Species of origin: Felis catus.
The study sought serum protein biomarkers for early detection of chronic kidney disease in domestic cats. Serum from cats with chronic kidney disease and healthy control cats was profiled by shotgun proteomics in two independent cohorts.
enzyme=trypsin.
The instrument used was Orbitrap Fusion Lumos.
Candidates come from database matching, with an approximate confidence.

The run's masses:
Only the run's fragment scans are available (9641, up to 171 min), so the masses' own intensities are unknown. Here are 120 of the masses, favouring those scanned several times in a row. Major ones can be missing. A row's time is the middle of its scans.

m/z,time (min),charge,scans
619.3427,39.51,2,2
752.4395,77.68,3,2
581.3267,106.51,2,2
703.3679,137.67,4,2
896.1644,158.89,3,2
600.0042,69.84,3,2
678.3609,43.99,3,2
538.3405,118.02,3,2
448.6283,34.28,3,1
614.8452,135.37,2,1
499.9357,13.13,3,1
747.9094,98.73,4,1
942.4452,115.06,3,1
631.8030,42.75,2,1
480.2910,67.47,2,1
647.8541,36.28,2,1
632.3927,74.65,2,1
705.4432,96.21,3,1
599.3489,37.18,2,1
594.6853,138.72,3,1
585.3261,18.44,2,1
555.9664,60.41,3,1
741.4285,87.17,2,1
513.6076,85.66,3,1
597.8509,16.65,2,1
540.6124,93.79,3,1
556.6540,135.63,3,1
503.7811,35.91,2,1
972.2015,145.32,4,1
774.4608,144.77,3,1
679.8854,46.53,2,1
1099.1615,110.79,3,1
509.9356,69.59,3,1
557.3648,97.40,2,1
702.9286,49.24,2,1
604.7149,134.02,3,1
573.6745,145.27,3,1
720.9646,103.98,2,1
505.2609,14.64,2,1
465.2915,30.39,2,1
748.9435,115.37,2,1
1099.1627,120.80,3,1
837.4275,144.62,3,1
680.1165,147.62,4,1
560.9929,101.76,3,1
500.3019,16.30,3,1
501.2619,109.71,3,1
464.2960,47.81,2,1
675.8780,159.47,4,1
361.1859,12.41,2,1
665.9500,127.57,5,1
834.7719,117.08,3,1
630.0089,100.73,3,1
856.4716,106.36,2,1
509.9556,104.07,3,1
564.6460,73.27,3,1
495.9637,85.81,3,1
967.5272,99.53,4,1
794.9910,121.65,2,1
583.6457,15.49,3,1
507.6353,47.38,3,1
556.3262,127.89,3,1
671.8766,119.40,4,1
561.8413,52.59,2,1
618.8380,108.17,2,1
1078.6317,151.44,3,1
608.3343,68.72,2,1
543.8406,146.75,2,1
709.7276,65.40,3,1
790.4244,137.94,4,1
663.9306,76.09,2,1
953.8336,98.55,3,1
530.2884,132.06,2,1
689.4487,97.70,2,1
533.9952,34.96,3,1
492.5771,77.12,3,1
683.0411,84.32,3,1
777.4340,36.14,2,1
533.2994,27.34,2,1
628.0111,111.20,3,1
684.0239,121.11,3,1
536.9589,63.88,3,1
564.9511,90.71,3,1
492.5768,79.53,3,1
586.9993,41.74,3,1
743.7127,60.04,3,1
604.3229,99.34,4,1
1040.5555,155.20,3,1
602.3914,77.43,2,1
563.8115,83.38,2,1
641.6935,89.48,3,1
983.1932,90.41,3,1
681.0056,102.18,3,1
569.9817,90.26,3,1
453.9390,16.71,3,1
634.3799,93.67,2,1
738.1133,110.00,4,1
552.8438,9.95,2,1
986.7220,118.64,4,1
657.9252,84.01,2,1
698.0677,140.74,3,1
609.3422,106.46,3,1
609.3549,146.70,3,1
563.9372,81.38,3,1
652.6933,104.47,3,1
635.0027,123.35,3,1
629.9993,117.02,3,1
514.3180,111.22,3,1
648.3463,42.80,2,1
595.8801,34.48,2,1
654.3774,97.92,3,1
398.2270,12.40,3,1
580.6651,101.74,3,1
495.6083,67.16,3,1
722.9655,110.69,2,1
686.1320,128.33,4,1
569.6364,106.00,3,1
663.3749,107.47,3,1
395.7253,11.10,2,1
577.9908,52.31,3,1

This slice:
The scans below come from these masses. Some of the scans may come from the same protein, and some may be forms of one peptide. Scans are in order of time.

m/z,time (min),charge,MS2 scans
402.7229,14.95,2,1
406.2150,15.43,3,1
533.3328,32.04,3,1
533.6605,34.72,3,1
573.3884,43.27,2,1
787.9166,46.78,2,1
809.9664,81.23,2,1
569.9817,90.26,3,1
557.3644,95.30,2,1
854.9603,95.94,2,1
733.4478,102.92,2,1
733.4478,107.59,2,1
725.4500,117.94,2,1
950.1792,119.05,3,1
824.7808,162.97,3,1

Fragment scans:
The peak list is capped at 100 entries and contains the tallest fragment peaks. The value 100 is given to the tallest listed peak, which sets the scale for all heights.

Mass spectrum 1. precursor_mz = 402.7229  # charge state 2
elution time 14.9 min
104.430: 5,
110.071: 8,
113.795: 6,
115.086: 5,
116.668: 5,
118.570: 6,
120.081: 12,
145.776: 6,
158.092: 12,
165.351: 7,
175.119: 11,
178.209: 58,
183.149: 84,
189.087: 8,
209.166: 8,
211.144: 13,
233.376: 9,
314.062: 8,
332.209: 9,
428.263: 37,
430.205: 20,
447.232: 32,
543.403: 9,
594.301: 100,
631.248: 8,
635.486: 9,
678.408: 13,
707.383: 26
Assigned peaks: no assignments
Likeliest peptide: no peptide assigned

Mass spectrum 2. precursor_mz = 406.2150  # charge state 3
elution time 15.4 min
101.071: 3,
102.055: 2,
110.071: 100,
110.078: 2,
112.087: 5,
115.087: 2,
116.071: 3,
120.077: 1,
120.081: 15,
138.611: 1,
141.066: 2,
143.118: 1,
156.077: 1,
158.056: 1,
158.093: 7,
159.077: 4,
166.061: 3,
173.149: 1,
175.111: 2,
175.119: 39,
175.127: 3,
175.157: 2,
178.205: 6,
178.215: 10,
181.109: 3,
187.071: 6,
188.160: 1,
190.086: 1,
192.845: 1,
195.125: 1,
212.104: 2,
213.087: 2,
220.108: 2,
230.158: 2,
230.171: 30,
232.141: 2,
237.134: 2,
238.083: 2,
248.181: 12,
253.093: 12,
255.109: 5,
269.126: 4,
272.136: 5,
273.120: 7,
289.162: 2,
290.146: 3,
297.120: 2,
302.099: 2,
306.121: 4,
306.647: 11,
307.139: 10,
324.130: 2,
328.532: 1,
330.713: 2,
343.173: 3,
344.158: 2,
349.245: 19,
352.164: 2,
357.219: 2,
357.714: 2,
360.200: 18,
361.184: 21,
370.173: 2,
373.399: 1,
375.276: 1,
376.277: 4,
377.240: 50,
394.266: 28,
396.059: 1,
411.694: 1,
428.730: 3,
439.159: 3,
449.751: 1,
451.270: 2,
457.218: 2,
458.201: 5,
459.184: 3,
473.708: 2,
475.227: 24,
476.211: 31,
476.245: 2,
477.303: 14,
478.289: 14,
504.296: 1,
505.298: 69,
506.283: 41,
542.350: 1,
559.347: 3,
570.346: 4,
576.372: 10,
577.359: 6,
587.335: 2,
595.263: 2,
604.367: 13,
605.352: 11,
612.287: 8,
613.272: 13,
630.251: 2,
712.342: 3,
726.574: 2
Assigned peaks:
immonium Q: 101.07
immonium H: 110.07
immonium R-NH3: 112.09
immonium F: 120.08
y1-NH3: 158.09
internal-DA-CO: 159.08
y1: 175.12
internal-DA: 187.07
whole tag: 230.17
internal-VH: 237.13
internal-HD: 253.09
y2-H2O: 272.14
y2-NH3: 273.12
y2: 290.15
internal-DAN[Deamidated]: 302.10
y5^2: 307.14
internal-HDA: 324.13
y3-H2O: 343.17
y3-NH3: 344.16
a1: 349.25
internal-VHD: 352.16
y3: 361.18
b1: 377.24
y7-H2O^2: 411.69
b5^2: 428.73
internal-HDAN[Deamidated]: 439.16
y4-H2O: 458.20
y4-NH3: 459.18
y4: 476.21
a2: 477.30
b2: 505.30
a3: 576.37
b3-NH3: 587.34
y5-H2O: 595.26
b3: 604.37
y5: 613.27
y6: 712.34
Likeliest peptide: [TMT6plex]-FQVHDAN[Deamidated]R
Probability: 0.98
From: Pregnancy zone protein-like (PZP, A0ABI7YCX2)

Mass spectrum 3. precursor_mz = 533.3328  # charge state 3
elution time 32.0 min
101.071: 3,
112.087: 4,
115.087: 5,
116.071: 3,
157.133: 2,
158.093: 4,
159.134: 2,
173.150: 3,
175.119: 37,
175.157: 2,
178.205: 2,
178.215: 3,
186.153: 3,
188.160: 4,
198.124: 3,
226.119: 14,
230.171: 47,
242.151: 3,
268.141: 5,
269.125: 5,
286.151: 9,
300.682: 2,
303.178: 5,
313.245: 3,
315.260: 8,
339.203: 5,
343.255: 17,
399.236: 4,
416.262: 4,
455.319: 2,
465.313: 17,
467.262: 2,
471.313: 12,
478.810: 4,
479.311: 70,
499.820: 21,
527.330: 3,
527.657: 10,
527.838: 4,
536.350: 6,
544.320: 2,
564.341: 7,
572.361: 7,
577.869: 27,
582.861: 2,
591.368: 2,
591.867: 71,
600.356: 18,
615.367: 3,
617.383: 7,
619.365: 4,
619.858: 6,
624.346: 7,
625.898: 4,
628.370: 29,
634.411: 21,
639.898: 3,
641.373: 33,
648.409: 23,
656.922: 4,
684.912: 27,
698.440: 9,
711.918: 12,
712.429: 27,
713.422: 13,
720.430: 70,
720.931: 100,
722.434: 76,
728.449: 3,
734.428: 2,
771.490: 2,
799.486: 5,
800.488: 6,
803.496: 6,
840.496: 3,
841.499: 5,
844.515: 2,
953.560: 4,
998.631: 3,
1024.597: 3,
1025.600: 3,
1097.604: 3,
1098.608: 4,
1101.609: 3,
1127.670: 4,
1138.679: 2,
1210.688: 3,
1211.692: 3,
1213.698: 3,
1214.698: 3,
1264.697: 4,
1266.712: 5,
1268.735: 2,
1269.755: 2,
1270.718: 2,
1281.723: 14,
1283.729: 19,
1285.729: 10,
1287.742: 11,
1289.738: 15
Assigned peaks:
immonium Q: 101.07
immonium R-NH3: 112.09
y1-NH3: 158.09
y1: 175.12
internal-PQ-CO: 198.12
internal-PQ: 226.12
whole tag: 230.17
internal-QI: 242.15
y2-NH3: 286.15
y2: 303.18
a1: 315.26
internal-PQI: 339.20
b1: 343.26
y3-NH3: 399.24
y3: 416.26
internal-K[TMT6plex]P: 455.32
internal-PQIQ: 467.26
b2: 471.31
b4^2: 479.31
y6^2: 499.82
precursor-H2O^3: 527.33
precursor-NH3^3: 527.66
b5^2: 527.84
y4: 544.32
y7^2: 564.34
a3: 572.36
b6-H2O^2: 582.86
b6^2: 591.87
b3: 600.36
internal-QEK[TMT6plex]: 615.37
y8-H2O^2: 619.37
y8-NH3^2: 619.86
y5-NH3: 624.35
y8^2: 628.37
b7-NH3^2: 639.90
y5: 641.37
b7^2: 648.41
y6: 998.63
y7: 1127.67
Likeliest peptide: [TMT6plex]-LQEK[TMT6plex]PQIQR
Probability: 0.99
From: Pregnancy zone protein-like (PZP, A0ABI7YCX2)

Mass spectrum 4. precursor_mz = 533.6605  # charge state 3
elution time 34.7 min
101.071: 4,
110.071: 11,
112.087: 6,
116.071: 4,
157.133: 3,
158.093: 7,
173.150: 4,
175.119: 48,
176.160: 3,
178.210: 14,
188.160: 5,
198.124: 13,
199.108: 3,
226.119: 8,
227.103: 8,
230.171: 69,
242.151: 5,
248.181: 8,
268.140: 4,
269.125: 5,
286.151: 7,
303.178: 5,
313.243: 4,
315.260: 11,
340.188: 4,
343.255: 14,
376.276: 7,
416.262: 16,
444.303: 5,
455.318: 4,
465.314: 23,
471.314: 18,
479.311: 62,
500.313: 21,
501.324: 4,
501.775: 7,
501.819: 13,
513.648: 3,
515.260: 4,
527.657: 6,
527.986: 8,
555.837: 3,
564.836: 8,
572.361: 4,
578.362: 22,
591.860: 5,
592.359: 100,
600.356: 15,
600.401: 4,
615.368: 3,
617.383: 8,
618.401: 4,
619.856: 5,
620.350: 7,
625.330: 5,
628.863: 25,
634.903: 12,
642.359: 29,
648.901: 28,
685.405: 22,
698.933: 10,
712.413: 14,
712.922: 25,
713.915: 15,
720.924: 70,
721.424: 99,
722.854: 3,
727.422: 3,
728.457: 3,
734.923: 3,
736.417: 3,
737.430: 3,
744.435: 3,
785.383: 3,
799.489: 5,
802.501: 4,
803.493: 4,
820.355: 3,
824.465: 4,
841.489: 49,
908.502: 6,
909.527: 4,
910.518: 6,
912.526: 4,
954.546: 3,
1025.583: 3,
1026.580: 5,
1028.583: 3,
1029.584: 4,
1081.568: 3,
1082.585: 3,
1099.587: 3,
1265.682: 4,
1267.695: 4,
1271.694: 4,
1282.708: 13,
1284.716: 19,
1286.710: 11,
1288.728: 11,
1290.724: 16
Against scan 3, the neutral mass is about 0.98 Da heavier. Shared peaks include that scan's b1, b2, b3, b4^2, y1, y2 and y3. Shifted by that mass, divided by the ion's charge: scan 3's b6^2 to 592.36, b7^2 to 648.90, y5 to 642.36, y6^2 to 500.31, y7^2 to 564.84.
Assigned peaks:
immonium Q: 101.07
immonium R-NH3: 112.09
y1-NH3: 158.09
y1: 175.12
whole tag: 230.17
y2-NH3: 286.15
y2: 303.18
a1: 315.26
internal-PQ[Deamidated]I: 340.19
b1: 343.26
y3: 416.26
b2: 471.31
b4^2: 479.31
y6^2: 500.31
precursor-H2O^3: 527.66
precursor-NH3^3: 527.99
y7^2: 564.84
a3: 572.36
b6^2: 592.36
b3: 600.36
internal-QEK[TMT6plex]: 615.37
y8-H2O^2: 619.86
y8-NH3^2: 620.35
y5-NH3: 625.33
y8^2: 628.86
y5: 642.36
b7^2: 648.90
Likeliest peptide: [TMT6plex]-LQEK[TMT6plex]PQ[Deamidated]IQR
Probability: 0.98
From: Pregnancy zone protein-like (PZP, A0ABI7YCX2)

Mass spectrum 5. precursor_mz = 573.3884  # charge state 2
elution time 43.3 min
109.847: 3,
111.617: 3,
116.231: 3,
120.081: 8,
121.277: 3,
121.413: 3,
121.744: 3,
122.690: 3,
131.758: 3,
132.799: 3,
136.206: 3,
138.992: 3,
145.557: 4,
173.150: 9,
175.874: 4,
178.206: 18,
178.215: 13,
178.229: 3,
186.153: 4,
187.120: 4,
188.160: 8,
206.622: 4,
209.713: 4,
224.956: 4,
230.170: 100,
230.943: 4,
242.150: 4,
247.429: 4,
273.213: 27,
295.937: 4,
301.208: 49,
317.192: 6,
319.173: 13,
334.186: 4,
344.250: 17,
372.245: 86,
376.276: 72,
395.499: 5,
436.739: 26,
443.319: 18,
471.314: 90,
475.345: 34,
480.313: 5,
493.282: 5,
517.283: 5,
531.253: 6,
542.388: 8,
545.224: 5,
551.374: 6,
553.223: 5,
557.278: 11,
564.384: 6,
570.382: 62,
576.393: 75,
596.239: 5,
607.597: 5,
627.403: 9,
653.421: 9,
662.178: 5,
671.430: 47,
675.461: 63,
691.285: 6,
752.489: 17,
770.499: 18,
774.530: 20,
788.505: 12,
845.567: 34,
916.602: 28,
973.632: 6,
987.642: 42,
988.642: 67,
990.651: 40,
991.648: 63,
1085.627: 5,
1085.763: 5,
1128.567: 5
Assigned peaks:
whole tag: 230.17
a1: 273.21
b1: 301.21
a2: 344.25
b2: 372.25
y1: 376.28
a3: 443.32
b3: 471.31
y2: 475.35
a4: 542.39
precursor-H2O^2: 564.38
b4: 570.38
y3: 576.39
b5-H2O: 653.42
b5: 671.43
y4: 675.46
b6-H2O: 752.49
b6: 770.50
y5: 774.53
y6: 845.57
Likeliest peptide: [TMT6plex]-AAVVTVK[TMT6plex]
Probability: 0.99
From: Pregnancy zone protein-like (PZP, A0ABI7YCX2)

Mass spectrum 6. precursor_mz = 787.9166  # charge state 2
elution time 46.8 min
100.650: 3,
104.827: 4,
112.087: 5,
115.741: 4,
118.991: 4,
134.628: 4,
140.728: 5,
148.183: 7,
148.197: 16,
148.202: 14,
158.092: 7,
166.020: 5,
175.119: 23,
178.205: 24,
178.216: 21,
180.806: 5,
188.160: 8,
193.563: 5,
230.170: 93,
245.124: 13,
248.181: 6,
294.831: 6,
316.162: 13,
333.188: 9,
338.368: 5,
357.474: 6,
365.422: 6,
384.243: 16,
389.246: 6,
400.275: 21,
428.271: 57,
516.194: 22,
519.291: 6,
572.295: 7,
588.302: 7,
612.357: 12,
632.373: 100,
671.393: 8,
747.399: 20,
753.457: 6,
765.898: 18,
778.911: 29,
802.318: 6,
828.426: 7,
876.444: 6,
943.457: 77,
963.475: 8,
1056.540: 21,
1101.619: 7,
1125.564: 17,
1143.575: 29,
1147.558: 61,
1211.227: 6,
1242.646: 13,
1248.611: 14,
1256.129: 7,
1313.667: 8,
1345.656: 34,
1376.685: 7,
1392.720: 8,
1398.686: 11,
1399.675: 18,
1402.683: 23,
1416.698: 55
Assigned peaks:
immonium R-NH3: 112.09
y1-NH3: 158.09
y1: 175.12
whole tag: 230.17
y2-NH3: 245.12
y3-NH3: 316.16
y3: 333.19
a2: 400.28
b2: 428.27
internal-PSSED: 516.19
y5: 519.29
b4: 612.36
y6: 632.37
y7: 747.40
precursor-H2O^2: 778.91
b6: 828.43
y8: 876.44
b7: 943.46
y9: 963.48
b8: 1056.54
b9-H2O: 1125.56
b9: 1143.58
y11: 1147.56
b10: 1242.65
y12: 1248.61
b11: 1313.67
Likeliest peptide: [TMT6plex]-PTPSSEDLSVASR
Probability: 0.99
From: Pregnancy zone protein-like (PZP, A0ABI7YCX2)

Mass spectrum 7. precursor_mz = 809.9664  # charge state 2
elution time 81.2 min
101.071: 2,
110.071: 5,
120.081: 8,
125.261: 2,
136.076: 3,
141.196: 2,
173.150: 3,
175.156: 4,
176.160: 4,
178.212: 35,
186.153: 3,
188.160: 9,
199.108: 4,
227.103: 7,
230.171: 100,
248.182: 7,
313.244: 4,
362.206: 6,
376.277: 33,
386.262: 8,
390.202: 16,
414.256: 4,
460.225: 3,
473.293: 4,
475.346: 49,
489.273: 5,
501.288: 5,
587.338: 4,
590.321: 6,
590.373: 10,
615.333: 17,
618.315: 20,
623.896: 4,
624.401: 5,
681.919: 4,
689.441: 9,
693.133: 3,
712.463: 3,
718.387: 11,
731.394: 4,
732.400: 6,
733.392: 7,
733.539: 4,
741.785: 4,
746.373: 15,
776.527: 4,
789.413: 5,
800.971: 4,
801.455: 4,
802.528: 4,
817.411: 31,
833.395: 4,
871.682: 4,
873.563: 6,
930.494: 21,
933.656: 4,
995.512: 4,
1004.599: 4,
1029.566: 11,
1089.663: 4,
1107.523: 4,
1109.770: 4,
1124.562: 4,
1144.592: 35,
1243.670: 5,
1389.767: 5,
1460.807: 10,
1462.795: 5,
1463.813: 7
Assigned peaks:
whole tag: 230.17
y1: 376.28
a2: 386.26
b2: 414.26
a3: 473.29
y2: 475.35
b3: 501.29
a4: 587.34
y3: 590.37
b4: 615.33
y4: 689.44
b5: 746.37
a6: 789.41
precursor-NH3^2: 801.46
y5: 802.53
b6: 817.41
y6: 873.56
b7: 930.49
y7: 1004.60
b8: 1029.57
b9: 1144.59
b10: 1243.67
Likeliest peptide: [TMT6plex]-PSSNMAIVDVK[TMT6plex]
Probability: 0.99
From: Pregnancy zone protein-like (PZP, A0ABI7YCX2)

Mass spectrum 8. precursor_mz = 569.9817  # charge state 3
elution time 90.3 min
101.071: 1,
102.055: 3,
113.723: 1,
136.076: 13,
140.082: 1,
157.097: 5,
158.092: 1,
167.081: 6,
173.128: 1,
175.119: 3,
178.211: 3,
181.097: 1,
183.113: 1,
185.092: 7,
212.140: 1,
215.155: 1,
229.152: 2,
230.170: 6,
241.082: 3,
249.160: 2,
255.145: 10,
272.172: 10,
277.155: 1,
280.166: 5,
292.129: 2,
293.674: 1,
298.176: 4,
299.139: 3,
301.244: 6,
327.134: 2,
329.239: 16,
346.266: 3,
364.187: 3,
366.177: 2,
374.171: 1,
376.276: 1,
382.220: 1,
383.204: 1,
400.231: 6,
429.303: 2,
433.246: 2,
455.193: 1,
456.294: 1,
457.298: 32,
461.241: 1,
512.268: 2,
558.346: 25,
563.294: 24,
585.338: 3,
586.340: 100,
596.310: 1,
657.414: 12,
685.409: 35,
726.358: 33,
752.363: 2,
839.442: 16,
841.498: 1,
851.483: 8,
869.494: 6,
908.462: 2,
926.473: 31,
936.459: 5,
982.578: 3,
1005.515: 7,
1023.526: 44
Assigned peaks:
immonium Q: 101.07
immonium E: 102.06
immonium Y: 136.08
internal-PS-CO: 157.10
y1-NH3: 158.09
internal-PS-H2O: 167.08
y1: 175.12
internal-PS: 185.09
whole tag: 230.17
internal-LY-CO: 249.16
y2-NH3: 255.15
y2: 272.17
internal-LY: 277.16
internal-PSL-H2O: 280.17
internal-YQ: 292.13
internal-PSL: 298.18
internal-YY-CO: 299.14
a1: 301.24
internal-YY: 327.13
b1: 329.24
internal-SLY: 364.19
y3-H2O: 382.22
y3-NH3: 383.20
y3: 400.23
a2: 429.30
internal-YYQ: 455.19
b2: 457.30
internal-PSLY: 461.24
y8^2: 512.27
a3: 558.35
y4: 563.29
b3: 586.34
a4: 657.41
b4: 685.41
y5: 726.36
internal-PSLYYQ: 752.36
y6: 839.44
a6: 841.50
b6-H2O: 851.48
b6: 869.49
y7-H2O: 908.46
y7: 926.47
b7: 982.58
y8-H2O: 1005.52
y8: 1023.53
Likeliest peptide: [TMT6plex]-VQEVPSLYYQPR
Probability: 0.99
From: Pregnancy zone protein-like (PZP, A0ABI7YCX2)

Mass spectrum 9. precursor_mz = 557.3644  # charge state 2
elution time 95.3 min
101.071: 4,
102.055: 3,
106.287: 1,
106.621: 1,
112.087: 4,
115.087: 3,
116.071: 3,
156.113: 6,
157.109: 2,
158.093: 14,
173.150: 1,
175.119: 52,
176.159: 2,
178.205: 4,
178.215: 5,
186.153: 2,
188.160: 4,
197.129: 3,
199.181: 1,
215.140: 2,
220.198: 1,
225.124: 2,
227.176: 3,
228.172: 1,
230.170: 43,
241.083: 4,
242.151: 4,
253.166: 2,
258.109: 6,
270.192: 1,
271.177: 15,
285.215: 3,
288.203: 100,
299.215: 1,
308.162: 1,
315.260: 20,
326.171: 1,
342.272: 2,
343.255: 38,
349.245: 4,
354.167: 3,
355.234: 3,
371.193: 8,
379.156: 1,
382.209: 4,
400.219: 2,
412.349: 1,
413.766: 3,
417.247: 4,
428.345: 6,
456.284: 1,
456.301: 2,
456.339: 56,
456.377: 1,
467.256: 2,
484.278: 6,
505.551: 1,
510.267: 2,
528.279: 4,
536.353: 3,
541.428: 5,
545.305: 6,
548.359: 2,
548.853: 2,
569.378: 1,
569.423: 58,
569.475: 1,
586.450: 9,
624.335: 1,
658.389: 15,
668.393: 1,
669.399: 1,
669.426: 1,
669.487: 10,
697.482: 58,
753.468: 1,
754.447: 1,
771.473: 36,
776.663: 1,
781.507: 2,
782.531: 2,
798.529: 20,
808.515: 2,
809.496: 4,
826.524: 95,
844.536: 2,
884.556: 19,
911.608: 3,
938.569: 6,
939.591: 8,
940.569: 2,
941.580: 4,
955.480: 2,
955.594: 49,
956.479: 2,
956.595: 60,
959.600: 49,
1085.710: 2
Assigned peaks:
immonium Q: 101.07
immonium E: 102.06
immonium R-NH3: 112.09
y1-H2O: 157.11
y1-NH3: 158.09
y1: 175.12
internal-LL-CO: 199.18
internal-LL: 227.18
whole tag: 230.17
internal-LQ: 242.15
internal-QE: 258.11
y2-H2O: 270.19
y2-NH3: 271.18
y2: 288.20
a1: 315.26
b1: 343.26
internal-LLQ: 355.23
internal-LQE: 371.19
y3-NH3: 400.22
y3: 417.25
a2: 428.35
b2: 456.34
internal-LLQE: 484.28
y4-NH3: 528.28
a3: 541.43
y4: 545.31
precursor-H2O^2: 548.36
precursor-NH3^2: 548.85
b3: 569.42
y5: 658.39
a4: 669.49
b4: 697.48
y6-H2O: 753.47
y6-NH3: 754.45
y6: 771.47
a5: 798.53
b5-H2O: 808.52
b5-NH3: 809.50
b5: 826.52
Likeliest peptide: [TMT6plex]-LLLQEIR
Probability: 0.98
From: Pregnancy zone protein-like (PZP, A0ABI7YCX2)

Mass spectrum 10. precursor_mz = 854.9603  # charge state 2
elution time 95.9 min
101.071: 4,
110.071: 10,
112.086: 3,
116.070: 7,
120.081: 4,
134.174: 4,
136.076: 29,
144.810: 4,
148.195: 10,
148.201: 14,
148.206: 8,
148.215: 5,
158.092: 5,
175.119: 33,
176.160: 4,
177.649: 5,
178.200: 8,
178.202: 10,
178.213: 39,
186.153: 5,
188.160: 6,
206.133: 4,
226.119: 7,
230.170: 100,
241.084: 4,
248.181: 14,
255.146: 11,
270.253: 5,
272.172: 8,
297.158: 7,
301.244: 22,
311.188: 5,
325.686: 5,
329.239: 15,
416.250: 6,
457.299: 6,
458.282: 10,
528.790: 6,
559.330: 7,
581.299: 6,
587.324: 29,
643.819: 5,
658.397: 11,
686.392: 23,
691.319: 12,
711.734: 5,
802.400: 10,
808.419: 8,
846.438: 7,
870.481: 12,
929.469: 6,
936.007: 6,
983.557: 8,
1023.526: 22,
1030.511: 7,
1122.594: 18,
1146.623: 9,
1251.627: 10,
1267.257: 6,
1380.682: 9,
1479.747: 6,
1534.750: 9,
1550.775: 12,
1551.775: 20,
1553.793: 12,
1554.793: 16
Against scan 8, this peptide measures about 0.98 Da heavier. Recurring here: scan 8's b1, y1, y2 and y8. Moved by the same mass: scan 8's b2 to 458.28, b3 to 587.32, b4 to 686.39, b6 to 870.48, b7 to 983.56.
Assigned peaks:
immonium Q: 101.07
immonium R-NH3: 112.09
immonium Y: 136.08
y1-NH3: 158.09
y1: 175.12
whole tag: 230.17
y2-NH3: 255.15
y2: 272.17
a1: 301.24
b1: 329.24
b2: 458.28
a3: 559.33
b3: 587.32
a4: 658.40
b4: 686.39
precursor-NH3^2: 846.44
b6: 870.48
b7: 983.56
y8: 1023.53
y9: 1122.59
b8: 1146.62
y10: 1251.63
y11: 1380.68
Likeliest peptide: [TMT6plex]-VQ[Deamidated]EVPSLYYQPR
Probability: 0.99
From: Pregnancy zone protein-like (PZP, A0ABI7YCX2)

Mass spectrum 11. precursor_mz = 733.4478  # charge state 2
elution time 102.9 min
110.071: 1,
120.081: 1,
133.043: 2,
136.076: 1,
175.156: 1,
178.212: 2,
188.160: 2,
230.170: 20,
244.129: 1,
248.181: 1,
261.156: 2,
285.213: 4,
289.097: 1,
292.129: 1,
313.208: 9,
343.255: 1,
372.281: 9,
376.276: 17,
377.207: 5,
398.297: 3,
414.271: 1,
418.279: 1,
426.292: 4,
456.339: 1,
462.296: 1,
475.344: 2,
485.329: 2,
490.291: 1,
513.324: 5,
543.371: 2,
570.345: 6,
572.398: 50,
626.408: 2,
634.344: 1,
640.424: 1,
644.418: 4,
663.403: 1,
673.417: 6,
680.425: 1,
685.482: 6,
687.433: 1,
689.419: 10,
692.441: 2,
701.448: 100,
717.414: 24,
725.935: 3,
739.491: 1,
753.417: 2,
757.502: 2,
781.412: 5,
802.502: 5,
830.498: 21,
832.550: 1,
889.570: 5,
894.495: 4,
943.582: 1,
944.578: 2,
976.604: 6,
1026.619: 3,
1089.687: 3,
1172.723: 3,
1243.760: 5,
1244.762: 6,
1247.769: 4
Assigned peaks:
immonium F: 120.08
whole tag: 230.17
internal-SGF: 292.13
y1: 376.28
b1: 377.21
b2-CH4SO: 426.29
a2: 462.30
y2: 475.34
b2: 490.29
b3-CH4SO: 513.32
b4-CH4SO: 570.35
y3: 572.40
b4: 634.34
y4: 685.48
precursor-CH4SO^2: 701.45
b5-CH4SO: 717.41
a5: 753.42
b5: 781.41
b6-CH4SO: 830.50
y5: 832.55
y6: 889.57
b6: 894.50
y7: 976.60
b8-CH4SO: 1026.62
y8: 1089.69
Likeliest peptide: [TMT6plex]-M[Oxidation]ISGFIPVK[TMT6plex]
Probability: 0.99
From: Pregnancy zone protein-like (PZP, A0ABI7YCX2)

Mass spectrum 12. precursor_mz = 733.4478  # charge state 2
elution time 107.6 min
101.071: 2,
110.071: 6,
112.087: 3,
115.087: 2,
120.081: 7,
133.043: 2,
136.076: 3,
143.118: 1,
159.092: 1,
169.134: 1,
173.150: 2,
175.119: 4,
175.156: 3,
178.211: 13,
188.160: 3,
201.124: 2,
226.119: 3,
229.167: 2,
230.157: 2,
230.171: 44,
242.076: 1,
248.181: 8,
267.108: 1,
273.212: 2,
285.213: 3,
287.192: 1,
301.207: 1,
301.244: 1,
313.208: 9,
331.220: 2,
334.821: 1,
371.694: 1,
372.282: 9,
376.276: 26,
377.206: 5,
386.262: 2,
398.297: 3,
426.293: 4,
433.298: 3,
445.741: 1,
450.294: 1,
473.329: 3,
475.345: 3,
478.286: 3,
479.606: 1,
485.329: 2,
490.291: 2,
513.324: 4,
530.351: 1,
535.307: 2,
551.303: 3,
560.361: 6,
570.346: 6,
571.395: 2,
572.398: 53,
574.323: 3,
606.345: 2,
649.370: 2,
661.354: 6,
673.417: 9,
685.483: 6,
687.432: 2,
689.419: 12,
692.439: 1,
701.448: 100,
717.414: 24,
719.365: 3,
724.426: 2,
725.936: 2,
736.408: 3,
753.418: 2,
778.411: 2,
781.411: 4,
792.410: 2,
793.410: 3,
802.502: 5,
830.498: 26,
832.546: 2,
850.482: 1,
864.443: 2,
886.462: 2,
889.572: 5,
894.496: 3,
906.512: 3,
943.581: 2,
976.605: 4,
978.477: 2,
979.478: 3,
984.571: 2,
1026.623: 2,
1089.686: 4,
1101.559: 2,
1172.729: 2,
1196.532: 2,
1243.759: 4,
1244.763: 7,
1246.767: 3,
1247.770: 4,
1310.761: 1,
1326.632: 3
Same precursor as scan 11, but 5 min later. The peaks in common include scan 11's y1, y2, y3, y4, y5, y6, y7 and y8.
Assigned peaks:
immonium F: 120.08
whole tag: 230.17
y1: 376.28
b1: 377.21
b2-CH4SO: 426.29
y2: 475.35
b2: 490.29
b3-CH4SO: 513.32
b4-CH4SO: 570.35
y3: 572.40
y4: 685.48
precursor-CH4SO^2: 701.45
b5-CH4SO: 717.41
a5: 753.42
b5: 781.41
b6-CH4SO: 830.50
y5: 832.55
y6: 889.57
b6: 894.50
y7: 976.61
b8-CH4SO: 1026.62
y8: 1089.69
Likeliest peptide: [TMT6plex]-M[Oxidation]ISGFIPVK[TMT6plex]
Probability: 0.99
From: Pregnancy zone protein-like (PZP, A0ABI7YCX2)

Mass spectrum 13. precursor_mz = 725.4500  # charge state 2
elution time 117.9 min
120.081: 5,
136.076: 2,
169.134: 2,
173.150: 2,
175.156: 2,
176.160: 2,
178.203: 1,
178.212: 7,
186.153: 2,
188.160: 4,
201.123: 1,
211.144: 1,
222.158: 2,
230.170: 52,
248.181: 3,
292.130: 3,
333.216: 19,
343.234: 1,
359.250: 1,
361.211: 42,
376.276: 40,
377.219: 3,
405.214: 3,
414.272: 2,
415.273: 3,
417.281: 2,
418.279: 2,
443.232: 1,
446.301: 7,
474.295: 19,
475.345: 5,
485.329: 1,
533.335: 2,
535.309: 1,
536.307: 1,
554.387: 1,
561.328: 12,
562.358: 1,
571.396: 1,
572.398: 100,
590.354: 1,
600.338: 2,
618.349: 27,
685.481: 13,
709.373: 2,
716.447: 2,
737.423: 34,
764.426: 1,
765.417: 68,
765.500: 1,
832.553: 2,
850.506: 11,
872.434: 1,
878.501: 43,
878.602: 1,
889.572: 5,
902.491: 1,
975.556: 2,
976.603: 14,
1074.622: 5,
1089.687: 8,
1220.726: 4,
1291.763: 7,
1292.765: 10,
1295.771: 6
Against scan 11, the neutral mass is about 16.00 Da lighter. Shared peaks include that scan's y1, y2, y3, y4, y5, y6, y7 and y8. Shifted by that mass: scan 11's b1 to 361.21, b2 to 474.30, b4 to 618.35, b5 to 765.42, b6 to 878.50.
Assigned peaks:
immonium F: 120.08
internal-IS: 201.12
internal-IP: 211.14
whole tag: 230.17
internal-SGF: 292.13
a1: 333.22
y1-NH3: 359.25
b1: 361.21
y1: 376.28
internal-ISGF: 405.21
a2: 446.30
b2: 474.30
y2: 475.35
a3: 533.34
y3-H2O: 554.39
b3: 561.33
y3: 572.40
a4: 590.35
b4-H2O: 600.34
b4: 618.35
y4: 685.48
precursor-H2O^2: 716.45
a5: 737.42
b5: 765.42
y5: 832.55
a6: 850.51
b6: 878.50
y6: 889.57
b7: 975.56
y7: 976.60
b8: 1074.62
y8: 1089.69
Likeliest peptide: [TMT6plex]-MISGFIPVK[TMT6plex]
Probability: 0.99
From: Pregnancy zone protein-like (PZP, A0ABI7YCX2)

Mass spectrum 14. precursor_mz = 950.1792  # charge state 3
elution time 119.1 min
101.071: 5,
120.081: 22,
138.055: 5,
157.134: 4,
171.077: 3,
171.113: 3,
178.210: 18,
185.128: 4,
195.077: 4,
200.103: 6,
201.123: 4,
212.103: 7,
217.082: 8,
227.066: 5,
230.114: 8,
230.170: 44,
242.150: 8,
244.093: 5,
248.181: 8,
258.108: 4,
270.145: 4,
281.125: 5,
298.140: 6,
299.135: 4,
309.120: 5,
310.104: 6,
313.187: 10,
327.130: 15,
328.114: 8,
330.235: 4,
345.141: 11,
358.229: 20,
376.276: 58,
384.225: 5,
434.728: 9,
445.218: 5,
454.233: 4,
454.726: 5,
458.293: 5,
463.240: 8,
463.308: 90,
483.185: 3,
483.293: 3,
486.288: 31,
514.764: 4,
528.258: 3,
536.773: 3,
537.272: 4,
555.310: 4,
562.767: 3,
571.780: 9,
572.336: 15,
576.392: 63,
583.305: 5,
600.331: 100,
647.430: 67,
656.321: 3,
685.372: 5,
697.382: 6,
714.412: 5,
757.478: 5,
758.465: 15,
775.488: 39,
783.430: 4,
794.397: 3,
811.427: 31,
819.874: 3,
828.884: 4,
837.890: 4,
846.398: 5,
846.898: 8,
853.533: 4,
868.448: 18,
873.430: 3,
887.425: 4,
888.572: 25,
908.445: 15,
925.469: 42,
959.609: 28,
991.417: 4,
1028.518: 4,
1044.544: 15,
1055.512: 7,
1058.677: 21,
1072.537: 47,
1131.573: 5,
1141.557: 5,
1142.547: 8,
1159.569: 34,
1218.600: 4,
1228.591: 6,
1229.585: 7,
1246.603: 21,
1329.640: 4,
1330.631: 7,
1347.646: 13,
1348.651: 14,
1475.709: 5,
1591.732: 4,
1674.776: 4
Assigned peaks:
immonium Q: 101.07
immonium F: 120.08
internal-AL-CO: 157.13
internal-VA: 171.11
internal-AL: 185.13
internal-QA: 200.10
internal-TV: 201.12
internal-NP: 212.10
internal-DT: 217.08
internal-TQ: 230.11
whole tag: 230.17
internal-LQ: 242.15
internal-QD: 244.09
internal-ALQ: 313.19
internal-TQD-H2O: 327.13
a1: 330.24
internal-TQD: 345.14
b1: 358.23
y1: 376.28
internal-ALQA: 384.23
a2: 458.29
y2: 463.31
b2: 486.29
a3: 572.34
y3: 576.39
b3-NH3: 583.31
b3: 600.33
y4: 647.43
b4: 697.38
y5-H2O: 757.48
y5-NH3: 758.47
y5: 775.49
a5: 783.43
b5-NH3: 794.40
b5: 811.43
b6: 868.45
y6: 888.57
b7-NH3: 908.45
b7: 925.47
y7: 959.61
a8: 1044.54
b8-NH3: 1055.51
y8: 1058.68
b8: 1072.54
a9: 1131.57
b9-H2O: 1141.56
b9-NH3: 1142.55
b9: 1159.57
a10: 1218.60
b10-H2O: 1228.59
b10-NH3: 1229.59
b10: 1246.60
b11-H2O: 1329.64
b11-NH3: 1330.63
b11: 1347.65
b11 isotope: 1348.65
b12: 1475.71
Likeliest peptide: [TMT6plex]-QQNPNGGFSSTQDTVVALQALSK[TMT6plex]
Probability: 0.99
From: Pregnancy zone protein-like (PZP, A0ABI7YCX2)

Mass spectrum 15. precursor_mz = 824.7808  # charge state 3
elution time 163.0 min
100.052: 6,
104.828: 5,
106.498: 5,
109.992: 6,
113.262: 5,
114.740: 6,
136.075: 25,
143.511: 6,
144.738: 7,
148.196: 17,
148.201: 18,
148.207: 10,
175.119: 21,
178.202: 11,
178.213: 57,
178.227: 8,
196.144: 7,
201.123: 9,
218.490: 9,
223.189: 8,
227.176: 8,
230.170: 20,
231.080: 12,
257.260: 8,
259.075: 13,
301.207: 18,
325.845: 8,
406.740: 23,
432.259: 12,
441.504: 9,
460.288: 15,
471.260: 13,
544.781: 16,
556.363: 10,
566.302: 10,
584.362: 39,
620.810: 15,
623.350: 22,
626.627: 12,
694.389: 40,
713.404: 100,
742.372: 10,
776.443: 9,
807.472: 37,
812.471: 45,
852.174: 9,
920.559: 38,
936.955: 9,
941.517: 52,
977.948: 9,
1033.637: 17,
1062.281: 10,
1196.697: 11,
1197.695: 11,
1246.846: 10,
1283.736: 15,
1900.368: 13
Assigned peaks:
immonium Y: 136.08
y1: 175.12
internal-LL: 227.18
whole tag: 230.17
b1: 301.21
y4: 460.29
a4: 556.36
b4: 584.36
y5: 623.35
y6: 694.39
b5: 713.40
y7: 807.47
b6: 812.47
y8: 920.56
b7: 941.52
y9: 1033.64
y10: 1196.70
y10 isotope: 1197.70
y11: 1283.74
Likeliest peptide: [TMT6plex]-APSVEVEM[Oxidation]TSYLLLAYLTAR
Probability: 0.99
From: Pregnancy zone protein-like (PZP, A0ABI7YCX2)

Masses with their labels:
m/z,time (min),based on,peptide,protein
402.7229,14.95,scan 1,unlabelled,-
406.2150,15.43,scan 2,[TMT6plex]-FQVHDAN[Deamidated]R,PZP
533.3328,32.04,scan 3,[TMT6plex]-LQEK[TMT6plex]PQIQR,PZP
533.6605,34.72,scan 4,[TMT6plex]-LQEK[TMT6plex]PQ[Deamidated]IQR,PZP
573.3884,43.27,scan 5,[TMT6plex]-AAVVTVK[TMT6plex],PZP
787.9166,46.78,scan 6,[TMT6plex]-PTPSSEDLSVASR,PZP
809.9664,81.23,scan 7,[TMT6plex]-PSSNMAIVDVK[TMT6plex],PZP
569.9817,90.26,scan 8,[TMT6plex]-VQEVPSLYYQPR,PZP
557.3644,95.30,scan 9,[TMT6plex]-LLLQEIR,PZP
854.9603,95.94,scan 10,[TMT6plex]-VQ[Deamidated]EVPSLYYQPR,PZP
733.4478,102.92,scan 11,[TMT6plex]-M[Oxidation]ISGFIPVK[TMT6plex],PZP
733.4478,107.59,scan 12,[TMT6plex]-M[Oxidation]ISGFIPVK[TMT6plex],PZP
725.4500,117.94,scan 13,[TMT6plex]-MISGFIPVK[TMT6plex],PZP
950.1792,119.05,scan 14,[TMT6plex]-QQNPNGGFSSTQDTVVALQALSK[TMT6plex],PZP
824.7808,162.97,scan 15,[TMT6plex]-APSVEVEM[Oxidation]TSYLLLAYLTAR,PZP

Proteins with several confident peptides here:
- Scans 2, 3, 4, 5, 6, 7, 8, 9, 10, 11, 12, 13, 14 and 15: 10 peptides of Pregnancy zone protein-like (PZP, A0ABI7YCX2). These scans cover residues 1197-1241, 1249-1271, 1283-1289, 1298-1312, 1383-1402 and 1408-1416 of its 1485 residues.